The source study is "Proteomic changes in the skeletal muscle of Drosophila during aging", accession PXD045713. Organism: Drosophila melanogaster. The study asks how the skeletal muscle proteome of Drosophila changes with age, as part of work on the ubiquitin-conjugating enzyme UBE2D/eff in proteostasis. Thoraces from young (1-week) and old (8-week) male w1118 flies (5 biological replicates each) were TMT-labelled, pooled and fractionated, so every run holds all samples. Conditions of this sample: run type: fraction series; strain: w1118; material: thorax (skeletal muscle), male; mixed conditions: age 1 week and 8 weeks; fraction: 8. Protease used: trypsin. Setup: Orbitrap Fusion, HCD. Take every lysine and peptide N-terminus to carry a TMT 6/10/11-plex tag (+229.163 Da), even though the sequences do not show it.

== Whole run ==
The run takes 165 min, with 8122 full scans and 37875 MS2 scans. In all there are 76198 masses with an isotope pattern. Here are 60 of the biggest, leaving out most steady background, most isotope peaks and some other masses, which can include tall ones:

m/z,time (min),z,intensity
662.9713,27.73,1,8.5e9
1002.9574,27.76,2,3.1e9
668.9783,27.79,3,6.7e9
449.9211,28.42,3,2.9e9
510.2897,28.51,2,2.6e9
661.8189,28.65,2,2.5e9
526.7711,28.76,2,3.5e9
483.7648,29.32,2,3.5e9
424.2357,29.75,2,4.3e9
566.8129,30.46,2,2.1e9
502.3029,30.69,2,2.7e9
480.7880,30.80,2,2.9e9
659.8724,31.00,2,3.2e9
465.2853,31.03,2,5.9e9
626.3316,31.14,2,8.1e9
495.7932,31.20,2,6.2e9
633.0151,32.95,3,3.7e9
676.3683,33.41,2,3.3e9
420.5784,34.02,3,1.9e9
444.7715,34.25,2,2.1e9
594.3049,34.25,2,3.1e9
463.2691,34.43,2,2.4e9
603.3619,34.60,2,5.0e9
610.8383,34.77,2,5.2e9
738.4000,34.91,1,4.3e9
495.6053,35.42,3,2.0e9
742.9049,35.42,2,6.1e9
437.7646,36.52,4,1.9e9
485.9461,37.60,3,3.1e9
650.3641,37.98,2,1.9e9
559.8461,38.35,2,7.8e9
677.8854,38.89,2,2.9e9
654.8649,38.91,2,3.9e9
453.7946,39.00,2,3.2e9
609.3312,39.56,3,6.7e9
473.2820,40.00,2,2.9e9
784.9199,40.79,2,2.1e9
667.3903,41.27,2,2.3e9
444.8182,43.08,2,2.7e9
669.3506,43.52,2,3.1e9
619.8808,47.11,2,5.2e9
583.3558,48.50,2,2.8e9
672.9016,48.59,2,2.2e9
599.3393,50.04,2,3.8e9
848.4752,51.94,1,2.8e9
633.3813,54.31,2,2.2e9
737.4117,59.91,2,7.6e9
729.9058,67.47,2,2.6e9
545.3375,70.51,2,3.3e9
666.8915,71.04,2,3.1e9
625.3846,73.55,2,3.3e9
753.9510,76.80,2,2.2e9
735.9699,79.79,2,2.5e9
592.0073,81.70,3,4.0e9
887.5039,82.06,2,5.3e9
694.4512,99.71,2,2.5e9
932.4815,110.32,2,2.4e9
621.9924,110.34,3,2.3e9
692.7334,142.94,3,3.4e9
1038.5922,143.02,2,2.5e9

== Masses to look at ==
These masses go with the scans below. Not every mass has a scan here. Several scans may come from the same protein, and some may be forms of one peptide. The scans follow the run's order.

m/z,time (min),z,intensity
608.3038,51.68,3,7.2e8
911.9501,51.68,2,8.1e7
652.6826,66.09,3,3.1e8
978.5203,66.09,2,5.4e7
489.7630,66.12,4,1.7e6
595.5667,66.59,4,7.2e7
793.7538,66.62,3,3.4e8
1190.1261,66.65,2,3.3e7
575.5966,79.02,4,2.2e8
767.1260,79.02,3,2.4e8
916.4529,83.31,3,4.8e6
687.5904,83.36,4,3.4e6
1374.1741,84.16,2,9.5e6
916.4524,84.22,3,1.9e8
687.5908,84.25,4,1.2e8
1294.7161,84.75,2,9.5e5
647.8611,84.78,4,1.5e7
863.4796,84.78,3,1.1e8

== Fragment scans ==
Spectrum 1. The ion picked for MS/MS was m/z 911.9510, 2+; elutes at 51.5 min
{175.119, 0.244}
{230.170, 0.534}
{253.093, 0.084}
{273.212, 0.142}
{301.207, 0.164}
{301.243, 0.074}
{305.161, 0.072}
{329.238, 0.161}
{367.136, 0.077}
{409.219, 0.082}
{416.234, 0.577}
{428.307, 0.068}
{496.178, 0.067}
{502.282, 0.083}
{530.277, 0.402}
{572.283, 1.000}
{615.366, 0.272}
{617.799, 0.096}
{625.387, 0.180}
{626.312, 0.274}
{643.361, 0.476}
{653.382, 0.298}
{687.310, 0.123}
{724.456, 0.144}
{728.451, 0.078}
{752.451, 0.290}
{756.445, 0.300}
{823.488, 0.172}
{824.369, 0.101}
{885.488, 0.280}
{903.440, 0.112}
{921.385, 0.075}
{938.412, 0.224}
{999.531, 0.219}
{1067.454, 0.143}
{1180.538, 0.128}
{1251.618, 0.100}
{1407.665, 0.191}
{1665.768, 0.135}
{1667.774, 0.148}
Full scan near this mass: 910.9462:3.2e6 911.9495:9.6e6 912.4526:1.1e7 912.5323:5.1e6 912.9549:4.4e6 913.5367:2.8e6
Peak identities: 572.283 [y4]; 416.234 [b2]; 230.170 [tag ion]; 643.361 [b4]; 530.277 [b3]; 756.445 [b5]; 885.488 [b6]; 626.312 [b9^2]; 615.366 [a4]; 175.119 [y1]; 938.412 [y7]; 999.531 [b7]; 1407.665 [y11]; 301.207 [b1]; 1067.454 [y8]; 273.212 [a1]; 1180.538 [y9]; 687.310 [y5]; 903.440 [precursor-17^2]; 824.369 [y6]; 1251.618 [b9]; 617.799 [b9-17^2]; 253.093 [internal HD]; 502.282 [a3]; 409.219 [y3]; 728.451 [a5]; 367.136 [internal NHD]; 921.385 [y7-17]; 305.161 [y2-17]; 496.178 [internal ENHD]
ID: ADNLIENHDYSFR
Assignment confidence: 0.99

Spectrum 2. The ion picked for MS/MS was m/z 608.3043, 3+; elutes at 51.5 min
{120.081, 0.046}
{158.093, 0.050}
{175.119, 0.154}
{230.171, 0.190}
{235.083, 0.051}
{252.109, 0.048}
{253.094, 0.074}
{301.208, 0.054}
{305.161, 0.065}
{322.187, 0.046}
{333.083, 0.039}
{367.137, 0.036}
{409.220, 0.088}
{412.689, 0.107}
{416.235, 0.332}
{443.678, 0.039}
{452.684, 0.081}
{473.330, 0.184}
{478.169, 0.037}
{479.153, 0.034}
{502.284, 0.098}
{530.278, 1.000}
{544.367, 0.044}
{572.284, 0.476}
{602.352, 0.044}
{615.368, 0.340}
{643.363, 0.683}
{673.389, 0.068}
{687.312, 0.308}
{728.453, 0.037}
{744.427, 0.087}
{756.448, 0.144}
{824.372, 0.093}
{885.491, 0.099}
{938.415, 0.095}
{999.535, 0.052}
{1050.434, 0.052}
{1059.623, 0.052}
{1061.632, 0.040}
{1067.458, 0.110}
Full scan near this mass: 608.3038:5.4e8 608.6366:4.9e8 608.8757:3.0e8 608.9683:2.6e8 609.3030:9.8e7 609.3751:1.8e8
The same neutral mass as scan 1, at another charge and at about the same time. Recurring here: scan 1's b7, y1, y3, y4, y5, y6, y7 and y8.
Peak identities: 530.278 [b3]; 643.363 [b4]; 572.284 [y4]; 615.368 [a4]; 416.235 [b2]; 687.312 [y5]; 230.171 [tag ion]; 175.119 [y1]; 756.448 [b5]; 1067.458 [y8]; 412.689 [y6^2]; 885.491 [b6]; 502.284 [a3]; 938.415 [y7]; 824.372 [y6]; 409.220 [y3]; 253.094 [internal HD]; 305.161 [y2-17]; 301.208 [b1]; 999.535 [b7]; 1050.434 [y8-17]; 158.093 [y1-17]; 252.109 [internal NH]; 120.081 [Imm-F]; 322.187 [y2]; 728.453 [a5]; 367.137 [internal NHD]
ID: ADNLIENHDYSFR
Assignment confidence: 0.99

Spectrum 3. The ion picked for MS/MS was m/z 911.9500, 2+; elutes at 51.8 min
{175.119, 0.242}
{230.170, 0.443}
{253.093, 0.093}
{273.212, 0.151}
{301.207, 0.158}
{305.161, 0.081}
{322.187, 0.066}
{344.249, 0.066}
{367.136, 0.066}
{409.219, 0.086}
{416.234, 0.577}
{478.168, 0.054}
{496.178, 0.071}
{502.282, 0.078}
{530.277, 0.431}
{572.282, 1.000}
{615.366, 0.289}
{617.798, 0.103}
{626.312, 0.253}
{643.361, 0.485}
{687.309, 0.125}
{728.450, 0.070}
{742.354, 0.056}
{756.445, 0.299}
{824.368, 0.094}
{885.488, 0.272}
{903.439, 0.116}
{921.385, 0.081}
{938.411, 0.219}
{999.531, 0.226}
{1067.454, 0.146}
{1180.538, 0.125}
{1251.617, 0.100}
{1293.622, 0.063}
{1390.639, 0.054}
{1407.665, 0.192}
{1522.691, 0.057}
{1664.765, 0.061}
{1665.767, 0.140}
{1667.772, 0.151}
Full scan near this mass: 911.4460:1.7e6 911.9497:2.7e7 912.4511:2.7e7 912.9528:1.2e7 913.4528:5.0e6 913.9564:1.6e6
Same precursor as scan 1 and at about the same time. The peaks in common include that scan's y3, y4, y5, y6, y7, y8, y9 and y11.
Peak identities: 572.282 [y4]; 416.234 [b2]; 643.361 [b4]; 230.170 [tag ion]; 530.277 [b3]; 756.445 [b5]; 615.366 [a4]; 885.488 [b6]; 626.312 [b9^2]; 175.119 [y1]; 999.531 [b7]; 938.411 [y7]; 1407.665 [y11]; 301.207 [b1]; 273.212 [a1]; 1067.454 [y8]; 1180.538 [y9]; 687.309 [y5]; 903.439 [precursor-17^2]; 617.798 [b9-17^2]; 1251.617 [b9]; 824.368 [y6]; 253.093 [internal HD]; 409.219 [y3]; 921.385 [y7-17]; 305.161 [y2-17]; 502.282 [a3]; 496.178 [internal ENHD]; 728.450 [a5]; 322.187 [y2]; 367.136 [internal NHD]; 1293.622 [y10]; 1522.691 [y12]; 742.354 [b11-18^2]; 1390.639 [y11-17]
ID: ADNLIENHDYSFR
Assignment confidence: 0.99

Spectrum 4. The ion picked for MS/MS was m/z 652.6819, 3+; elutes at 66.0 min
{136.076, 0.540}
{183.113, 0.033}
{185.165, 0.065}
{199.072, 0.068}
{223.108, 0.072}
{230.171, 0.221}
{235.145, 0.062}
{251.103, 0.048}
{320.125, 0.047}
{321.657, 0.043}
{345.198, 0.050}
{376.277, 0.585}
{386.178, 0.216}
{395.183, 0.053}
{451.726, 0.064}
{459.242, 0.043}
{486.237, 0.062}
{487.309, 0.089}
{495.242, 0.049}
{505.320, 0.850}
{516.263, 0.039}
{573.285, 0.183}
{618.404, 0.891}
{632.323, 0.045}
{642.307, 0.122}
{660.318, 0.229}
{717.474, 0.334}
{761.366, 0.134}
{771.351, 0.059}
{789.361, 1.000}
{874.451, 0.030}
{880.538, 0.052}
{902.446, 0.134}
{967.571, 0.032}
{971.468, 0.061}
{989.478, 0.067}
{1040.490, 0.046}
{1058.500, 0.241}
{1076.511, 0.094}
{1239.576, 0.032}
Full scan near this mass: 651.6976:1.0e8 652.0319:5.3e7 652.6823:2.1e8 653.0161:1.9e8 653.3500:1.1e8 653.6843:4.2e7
Peak identities: 789.361 [b6]; 618.404 [y3]; 505.320 [y2]; 376.277 [y1]; 136.076 [Imm-Y]; 717.474 [y4]; 1058.500 [b9-18]; 660.318 [b5]; 230.171 [tag ion]; 573.285 [b4]; 902.446 [b7]; 761.366 [a6]; 642.307 [b5-18]; 1076.511 [b9]; 487.309 [y2-18]; 223.108 [internal SY-28]; 989.478 [b8]; 971.468 [b8-18]; 771.351 [b6-18]; 880.538 [y5]; 345.198 [b1]; 251.103 [internal SY]; 632.323 [a5]; 459.242 [b2]; 516.263 [b3]; 1239.576 [b10]; 967.571 [y6]; 874.451 [a7]
ID: DNGGSEISSYVIEK
Assignment confidence: 0.99

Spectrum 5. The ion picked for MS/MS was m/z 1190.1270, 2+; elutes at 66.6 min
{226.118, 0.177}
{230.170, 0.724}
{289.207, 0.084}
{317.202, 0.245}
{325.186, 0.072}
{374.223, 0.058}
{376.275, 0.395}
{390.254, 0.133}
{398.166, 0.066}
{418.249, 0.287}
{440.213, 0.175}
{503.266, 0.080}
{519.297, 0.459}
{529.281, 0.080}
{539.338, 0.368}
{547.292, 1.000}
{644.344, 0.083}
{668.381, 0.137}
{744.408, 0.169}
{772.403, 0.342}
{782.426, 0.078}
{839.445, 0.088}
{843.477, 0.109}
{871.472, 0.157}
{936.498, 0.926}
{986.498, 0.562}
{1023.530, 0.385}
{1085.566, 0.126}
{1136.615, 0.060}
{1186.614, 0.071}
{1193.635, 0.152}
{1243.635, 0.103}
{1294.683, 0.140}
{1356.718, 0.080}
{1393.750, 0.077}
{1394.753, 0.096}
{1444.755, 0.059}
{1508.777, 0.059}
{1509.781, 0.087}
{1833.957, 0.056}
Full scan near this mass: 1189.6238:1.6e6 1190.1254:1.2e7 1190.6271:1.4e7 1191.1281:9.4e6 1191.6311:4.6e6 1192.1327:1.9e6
Peak identities: 547.292 [b3]; 936.498 [y6]; 230.170 [tag ion]; 986.498 [b7]; 519.297 [a3]; 376.275 [y1]; 1023.530 [y7]; 539.338 [y2]; 772.403 [b5]; 418.249 [b2]; 317.202 [b1]; 226.118 [internal PQ]; 440.213 [internal PQVD]; 744.408 [a5]; 871.472 [b6]; 1193.635 [y9]; 1294.683 [y10]; 668.381 [y3]; 390.254 [a2]; 1085.566 [b8]; 843.477 [a6]; 1243.635 [b10]; 1394.753 [y11 M+1]; 839.445 [y5]; 1509.781 [y12 M+1]; 289.207 [a1]; 644.344 [b4]; 529.281 [b3-18]; 1356.718 [b11]; 782.426 [y4]; 1393.750 [y11]; 325.186 [internal PQV]; 1186.614 [b9]; 398.166 [internal PGNE]; 1136.615 [y8]; 1508.777 [y12]
ID: STEPQVDVTGLSPGNEYK
Assignment confidence: 0.99

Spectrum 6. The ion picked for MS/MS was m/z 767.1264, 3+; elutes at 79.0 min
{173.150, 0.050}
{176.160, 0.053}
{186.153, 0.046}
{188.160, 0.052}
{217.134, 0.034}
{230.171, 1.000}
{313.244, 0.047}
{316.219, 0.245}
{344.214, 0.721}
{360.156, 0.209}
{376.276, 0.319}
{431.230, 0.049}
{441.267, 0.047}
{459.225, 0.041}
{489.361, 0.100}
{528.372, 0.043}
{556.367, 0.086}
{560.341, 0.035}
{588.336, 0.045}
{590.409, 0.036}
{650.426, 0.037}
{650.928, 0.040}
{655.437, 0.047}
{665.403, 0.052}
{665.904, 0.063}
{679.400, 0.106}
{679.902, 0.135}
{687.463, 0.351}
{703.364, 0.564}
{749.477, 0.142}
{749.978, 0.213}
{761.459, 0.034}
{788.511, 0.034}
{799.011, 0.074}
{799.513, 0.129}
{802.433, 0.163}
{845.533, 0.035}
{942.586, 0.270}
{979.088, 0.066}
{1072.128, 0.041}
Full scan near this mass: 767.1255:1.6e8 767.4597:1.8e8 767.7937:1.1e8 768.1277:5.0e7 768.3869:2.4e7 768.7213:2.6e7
Peak identities: 230.171 [tag ion]; 344.214 [b1]; 703.364 [b4]; 687.463 [y4]; 376.276 [y1]; 942.586 [y7]; 316.219 [a1]; 749.978 [y10^2 M+1]; 360.156 [internal PFD]; 802.433 [b5]; 749.477 [y10^2]; 679.902 [b8^2 M+1]; 799.513 [y11^2 M+1]; 679.400 [b8^2]; 489.361 [y2]; 556.367 [internal PTK]; 799.011 [y11^2]; 441.267 [b2]; 655.437 [internal VPTK]; 588.336 [b3]; 459.225 [internal PFDV]; 650.928 [y8^2 M+1]; 650.426 [y8^2]; 590.409 [y3]; 560.341 [a3]; 845.533 [y6]; 761.459 [precursor-17^3]; 788.511 [y5]
ID: NPFDVPTKPGTPTIK
Assignment confidence: 0.99

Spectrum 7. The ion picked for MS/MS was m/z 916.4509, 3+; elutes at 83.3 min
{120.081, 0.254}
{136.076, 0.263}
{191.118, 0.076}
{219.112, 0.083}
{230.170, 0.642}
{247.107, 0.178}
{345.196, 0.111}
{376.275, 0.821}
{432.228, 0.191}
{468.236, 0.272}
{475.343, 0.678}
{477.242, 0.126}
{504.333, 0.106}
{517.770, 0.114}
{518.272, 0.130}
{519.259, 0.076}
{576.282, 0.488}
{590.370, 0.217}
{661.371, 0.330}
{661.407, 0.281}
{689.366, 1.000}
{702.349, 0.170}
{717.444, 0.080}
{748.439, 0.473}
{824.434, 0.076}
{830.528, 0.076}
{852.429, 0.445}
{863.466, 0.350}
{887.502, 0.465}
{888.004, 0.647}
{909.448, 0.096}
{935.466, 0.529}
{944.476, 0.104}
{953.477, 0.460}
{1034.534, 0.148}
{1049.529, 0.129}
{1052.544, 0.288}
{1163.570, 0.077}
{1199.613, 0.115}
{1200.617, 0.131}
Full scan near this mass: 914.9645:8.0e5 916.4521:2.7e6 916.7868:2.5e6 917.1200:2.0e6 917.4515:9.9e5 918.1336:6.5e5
Peak identities: 689.366 [b5]; 376.275 [y1]; 475.343 [y2]; 230.170 [tag ion]; 935.466 [b7-18]; 576.282 [b4]; 748.439 [y5]; 953.477 [b7]; 852.429 [b6]; 863.466 [y6]; 661.371 [a5]; 1052.544 [b8]; 661.407 [y4]; 136.076 [Imm-Y]; 120.081 [Imm-F]; 590.370 [y3]; 432.228 [b2]; 1034.534 [b8-18]; 1200.617 [b9 M+1]; 1049.529 [y8]; 1199.613 [b9]; 219.112 [internal FA]; 1163.570 [y9]; 824.434 [a6]; 191.118 [internal FA-28]; 519.259 [b3]
ID: SDSGIYTVFAENANGEDSADVK
Assignment confidence: 0.99

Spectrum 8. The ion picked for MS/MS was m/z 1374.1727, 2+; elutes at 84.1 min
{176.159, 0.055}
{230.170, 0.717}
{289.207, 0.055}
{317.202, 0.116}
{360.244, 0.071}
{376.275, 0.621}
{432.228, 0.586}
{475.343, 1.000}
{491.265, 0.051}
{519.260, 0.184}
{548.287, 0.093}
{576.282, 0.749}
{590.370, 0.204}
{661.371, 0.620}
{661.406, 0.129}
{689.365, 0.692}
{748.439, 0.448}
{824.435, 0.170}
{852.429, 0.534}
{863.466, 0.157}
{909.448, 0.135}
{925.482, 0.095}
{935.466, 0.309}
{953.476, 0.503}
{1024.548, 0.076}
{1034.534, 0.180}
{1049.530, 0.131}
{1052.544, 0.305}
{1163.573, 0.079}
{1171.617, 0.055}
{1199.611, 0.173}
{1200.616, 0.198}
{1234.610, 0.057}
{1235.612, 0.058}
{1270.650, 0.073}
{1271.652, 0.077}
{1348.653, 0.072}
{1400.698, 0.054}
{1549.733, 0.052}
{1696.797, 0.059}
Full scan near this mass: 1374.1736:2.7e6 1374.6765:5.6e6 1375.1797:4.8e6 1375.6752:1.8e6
The same neutral mass as scan 7, in a different charge state. Recurring here: scan 7's y1, y2, y3, y4, y5, y6, y8 and y9.
Peak identities: 475.343 [y2]; 576.282 [b4]; 230.170 [tag ion]; 689.365 [b5]; 376.275 [y1]; 661.371 [a5]; 432.228 [b2]; 852.429 [b6]; 953.476 [b7]; 748.439 [y5]; 935.466 [b7-18]; 1052.544 [b8]; 590.370 [y3]; 1200.616 [b9 M+1]; 519.260 [b3]; 1034.534 [b8-18]; 1199.611 [b9]; 824.435 [a6]; 863.466 [y6]; 1049.530 [y8]; 661.406 [y4]; 317.202 [b1]; 925.482 [a7]; 548.287 [a4]; 1163.573 [y9]; 1271.652 [b10 M+1]; 1024.548 [a8]; 1270.650 [b10]; 1348.653 [y11]; 1235.612 [y10 M+1]; 1234.610 [y10]; 1171.617 [a9]; 289.207 [a1]; 491.265 [a3]
ID: SDSGIYTVFAENANGEDSADVK
Assignment confidence: 0.99

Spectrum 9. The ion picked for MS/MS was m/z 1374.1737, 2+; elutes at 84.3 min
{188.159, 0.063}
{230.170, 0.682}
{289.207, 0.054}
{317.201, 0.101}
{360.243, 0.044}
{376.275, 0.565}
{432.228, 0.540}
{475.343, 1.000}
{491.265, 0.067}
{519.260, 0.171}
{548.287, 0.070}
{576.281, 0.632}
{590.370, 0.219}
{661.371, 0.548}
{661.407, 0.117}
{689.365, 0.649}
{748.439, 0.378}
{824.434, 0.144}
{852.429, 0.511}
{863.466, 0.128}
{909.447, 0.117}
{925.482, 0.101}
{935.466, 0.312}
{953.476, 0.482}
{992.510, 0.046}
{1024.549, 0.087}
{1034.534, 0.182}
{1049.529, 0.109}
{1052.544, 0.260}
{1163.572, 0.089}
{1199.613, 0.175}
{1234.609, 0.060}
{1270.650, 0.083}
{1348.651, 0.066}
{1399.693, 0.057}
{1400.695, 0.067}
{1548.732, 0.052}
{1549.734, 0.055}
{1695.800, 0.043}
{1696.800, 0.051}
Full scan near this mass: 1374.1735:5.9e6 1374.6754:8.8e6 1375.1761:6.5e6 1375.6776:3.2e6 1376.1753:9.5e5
Same neutral mass as scan 7, at another charge. Recurring here: scan 7's y1, y2, y3, y4, y5, y6, y8 and y9.
Peak identities: 475.343 [y2]; 230.170 [tag ion]; 689.365 [b5]; 576.281 [b4]; 376.275 [y1]; 661.371 [a5]; 432.228 [b2]; 852.429 [b6]; 953.476 [b7]; 748.439 [y5]; 935.466 [b7-18]; 1052.544 [b8]; 590.370 [y3]; 1034.534 [b8-18]; 1199.613 [b9]; 519.260 [b3]; 824.434 [a6]; 863.466 [y6]; 661.407 [y4]; 1049.529 [y8]; 317.201 [b1]; 925.482 [a7]; 1163.572 [y9]; 1024.549 [a8]; 1270.650 [b10]; 548.287 [a4]; 491.265 [a3]; 1400.695 [b11 M+1]; 1348.651 [y11]; 1234.609 [y10]; 1399.693 [b11]; 1549.734 [y13 M+1]; 289.207 [a1]; 1548.732 [y13]; 1696.800 [y14 M+1]; 992.510 [y7]; 1695.800 [y14]
ID: SDSGIYTVFAENANGEDSADVK
Assignment confidence: 0.99

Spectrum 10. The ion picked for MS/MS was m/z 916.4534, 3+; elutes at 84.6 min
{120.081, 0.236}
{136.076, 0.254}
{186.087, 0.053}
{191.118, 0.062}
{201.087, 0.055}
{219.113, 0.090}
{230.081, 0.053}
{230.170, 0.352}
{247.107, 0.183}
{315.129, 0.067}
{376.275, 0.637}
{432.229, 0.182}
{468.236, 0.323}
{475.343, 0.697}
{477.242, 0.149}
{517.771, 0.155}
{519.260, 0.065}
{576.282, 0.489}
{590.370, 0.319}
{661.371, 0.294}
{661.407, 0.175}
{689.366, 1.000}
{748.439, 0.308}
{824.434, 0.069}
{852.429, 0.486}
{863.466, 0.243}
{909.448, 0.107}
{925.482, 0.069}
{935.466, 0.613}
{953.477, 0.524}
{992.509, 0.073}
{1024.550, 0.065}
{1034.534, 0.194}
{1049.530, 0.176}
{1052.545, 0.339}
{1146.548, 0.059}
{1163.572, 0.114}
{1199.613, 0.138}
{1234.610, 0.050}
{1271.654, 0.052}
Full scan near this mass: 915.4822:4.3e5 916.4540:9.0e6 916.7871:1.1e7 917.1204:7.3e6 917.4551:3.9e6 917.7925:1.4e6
The same neutral mass as scan 9, at another charge and at about the same time. The peaks in common include that scan's y3, y4, y5, y6, y7, y8, y9 and y10.
Peak identities: 689.366 [b5]; 475.343 [y2]; 376.275 [y1]; 935.466 [b7-18]; 953.477 [b7]; 576.282 [b4]; 852.429 [b6]; 230.170 [tag ion]; 1052.545 [b8]; 590.370 [y3]; 748.439 [y5]; 661.371 [a5]; 136.076 [Imm-Y]; 863.466 [y6]; 120.081 [Imm-F]; 1034.534 [b8-18]; 432.229 [b2]; 1049.530 [y8]; 661.407 [y4]; 1199.613 [b9]; 1163.572 [y9]; 219.113 [internal FA]; 992.509 [y7]; 925.482 [a7]; 824.434 [a6]; 315.129 [internal AEN]; 519.260 [b3]; 1024.550 [a8]; 191.118 [internal FA-28]; 1146.548 [y9-17]; 201.087 [internal AE]; 186.087 [internal NA]; 1234.610 [y10]
ID: SDSGIYTVFAENANGEDSADVK
Assignment confidence: 0.99

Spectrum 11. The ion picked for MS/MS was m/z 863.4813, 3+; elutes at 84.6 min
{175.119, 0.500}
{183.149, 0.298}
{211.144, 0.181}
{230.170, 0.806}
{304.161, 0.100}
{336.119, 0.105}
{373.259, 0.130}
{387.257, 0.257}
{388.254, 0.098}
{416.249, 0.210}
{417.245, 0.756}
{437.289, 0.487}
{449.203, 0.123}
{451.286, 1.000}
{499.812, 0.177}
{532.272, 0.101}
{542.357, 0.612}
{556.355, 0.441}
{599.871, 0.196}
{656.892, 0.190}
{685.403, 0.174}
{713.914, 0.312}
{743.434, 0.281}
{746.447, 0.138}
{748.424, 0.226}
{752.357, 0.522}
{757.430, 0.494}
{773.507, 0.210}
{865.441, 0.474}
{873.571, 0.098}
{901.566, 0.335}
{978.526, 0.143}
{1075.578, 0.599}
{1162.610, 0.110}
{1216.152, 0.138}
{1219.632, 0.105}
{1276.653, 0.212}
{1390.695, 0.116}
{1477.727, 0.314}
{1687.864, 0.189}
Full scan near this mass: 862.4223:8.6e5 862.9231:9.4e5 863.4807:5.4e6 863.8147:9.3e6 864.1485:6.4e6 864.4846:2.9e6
Peak identities: 451.286 [b3^2]; 230.170 [tag ion]; 417.245 [y3]; 1075.578 [y9]; 752.357 [y6]; 175.119 [y1]; 757.430 [b10^2]; 865.441 [y7]; 556.355 [b5^2]; 901.566 [b3]; 1477.727 [y14]; 713.914 [b9^2]; 183.149 [internal PI-28]; 387.257 [b2^2]; 748.424 [b10-18^2]; 1276.653 [y12]; 773.507 [b2]; 416.249 [b1]; 599.871 [b6^2]; 656.892 [b7^2]; 1687.864 [y16]; 211.144 [internal PI]; 499.812 [b4^2]; 685.403 [b8^2]; 978.526 [y8]; 449.203 [internal IGYD]; 1390.695 [y13]; 1162.610 [y10]; 1219.632 [y11]; 336.119 [internal GYD]; 532.272 [y4]; 304.161 [y2]; 873.571 [a3]; 388.254 [a1]
ID: WKQPISNGGSPIIGYDIER
Assignment confidence: 0.99

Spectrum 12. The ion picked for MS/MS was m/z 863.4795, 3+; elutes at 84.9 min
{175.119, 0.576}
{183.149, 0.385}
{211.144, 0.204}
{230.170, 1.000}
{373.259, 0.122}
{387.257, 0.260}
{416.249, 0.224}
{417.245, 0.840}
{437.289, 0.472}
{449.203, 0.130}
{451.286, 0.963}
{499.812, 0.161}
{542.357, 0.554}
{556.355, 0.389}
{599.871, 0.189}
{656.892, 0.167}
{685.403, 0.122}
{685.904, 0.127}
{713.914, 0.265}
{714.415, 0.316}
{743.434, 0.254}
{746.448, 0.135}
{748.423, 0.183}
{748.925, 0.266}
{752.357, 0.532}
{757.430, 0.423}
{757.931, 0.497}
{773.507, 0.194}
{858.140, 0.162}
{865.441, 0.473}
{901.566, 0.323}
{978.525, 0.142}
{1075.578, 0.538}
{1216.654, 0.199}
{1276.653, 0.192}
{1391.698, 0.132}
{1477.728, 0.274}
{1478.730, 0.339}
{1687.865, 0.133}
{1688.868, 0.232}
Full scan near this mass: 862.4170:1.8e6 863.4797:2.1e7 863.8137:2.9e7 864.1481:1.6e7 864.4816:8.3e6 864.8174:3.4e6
Same precursor as scan 11 and at about the same time. The peaks in common include that scan's y3, y6, y7, y8, y9, y12, y14 and y16.
Peak identities: 230.170 [tag ion]; 451.286 [b3^2]; 417.245 [y3]; 175.119 [y1]; 1075.578 [y9]; 752.357 [y6]; 757.931 [b10^2 M+1]; 865.441 [y7]; 757.430 [b10^2]; 556.355 [b5^2]; 183.149 [internal PI-28]; 1478.730 [y14 M+1]; 901.566 [b3]; 714.415 [b9^2 M+1]; 1477.728 [y14]; 748.925 [b10-18^2 M+1]; 713.914 [b9^2]; 387.257 [b2^2]; 1688.868 [y16 M+1]; 416.249 [b1]; 211.144 [internal PI]; 773.507 [b2]; 1276.653 [y12]; 599.871 [b6^2]; 748.423 [b10-18^2]; 656.892 [b7^2]; 499.812 [b4^2]; 978.525 [y8]; 1687.865 [y16]; 449.203 [internal IGYD]; 685.904 [b8^2 M+1]; 685.403 [b8^2]
ID: WKQPISNGGSPIIGYDIER
Assignment confidence: 0.99

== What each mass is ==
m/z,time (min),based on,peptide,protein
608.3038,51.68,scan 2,ADNLIENHDYSFR,"Bent, isoform F (D1YSG0)"
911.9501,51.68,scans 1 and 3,ADNLIENHDYSFR,"Bent, isoform F (D1YSG0)"
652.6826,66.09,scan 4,DNGGSEISSYVIEK,"Bent, isoform F (D1YSG0)"
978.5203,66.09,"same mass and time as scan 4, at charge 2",DNGGSEISSYVIEK,"Bent, isoform F (D1YSG0)"
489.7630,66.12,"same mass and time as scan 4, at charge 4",DNGGSEISSYVIEK,"Bent, isoform F (D1YSG0)"
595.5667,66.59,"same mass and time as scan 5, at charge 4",STEPQVDVTGLSPGNEYK,"Bent, isoform F (D1YSG0)"
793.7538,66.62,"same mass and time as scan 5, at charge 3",STEPQVDVTGLSPGNEYK,"Bent, isoform F (D1YSG0)"
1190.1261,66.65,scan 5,STEPQVDVTGLSPGNEYK,"Bent, isoform F (D1YSG0)"
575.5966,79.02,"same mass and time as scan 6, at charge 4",NPFDVPTKPGTPTIK,"Bent, isoform F (D1YSG0)"
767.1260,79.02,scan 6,NPFDVPTKPGTPTIK,"Bent, isoform F (D1YSG0)"
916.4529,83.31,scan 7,SDSGIYTVFAENANGEDSADVK,"Bent, isoform F (D1YSG0)"
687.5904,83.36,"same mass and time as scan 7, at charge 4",SDSGIYTVFAENANGEDSADVK,"Bent, isoform F (D1YSG0)"
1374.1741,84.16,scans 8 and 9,SDSGIYTVFAENANGEDSADVK,"Bent, isoform F (D1YSG0)"
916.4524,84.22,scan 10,SDSGIYTVFAENANGEDSADVK,"Bent, isoform F (D1YSG0)"
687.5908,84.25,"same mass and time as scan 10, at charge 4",SDSGIYTVFAENANGEDSADVK,"Bent, isoform F (D1YSG0)"
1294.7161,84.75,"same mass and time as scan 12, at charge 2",WKQPISNGGSPIIGYDIER,"Bent, isoform F (D1YSG0)"
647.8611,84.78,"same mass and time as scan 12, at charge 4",WKQPISNGGSPIIGYDIER,"Bent, isoform F (D1YSG0)"
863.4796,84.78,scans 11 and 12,WKQPISNGGSPIIGYDIER,"Bent, isoform F (D1YSG0)"

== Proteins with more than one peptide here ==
- Scans 1, 2, 3, 4, 5, 6, 7, 8, 9, 10, 11 and 12: 6 peptides of Bent, isoform F (bt, D1YSG0). These scans cover residues 4832-4849, 5045-5066, 5170-5184, 5430-5442, 5984-5997 and 6082-6100 of its 8933 residues.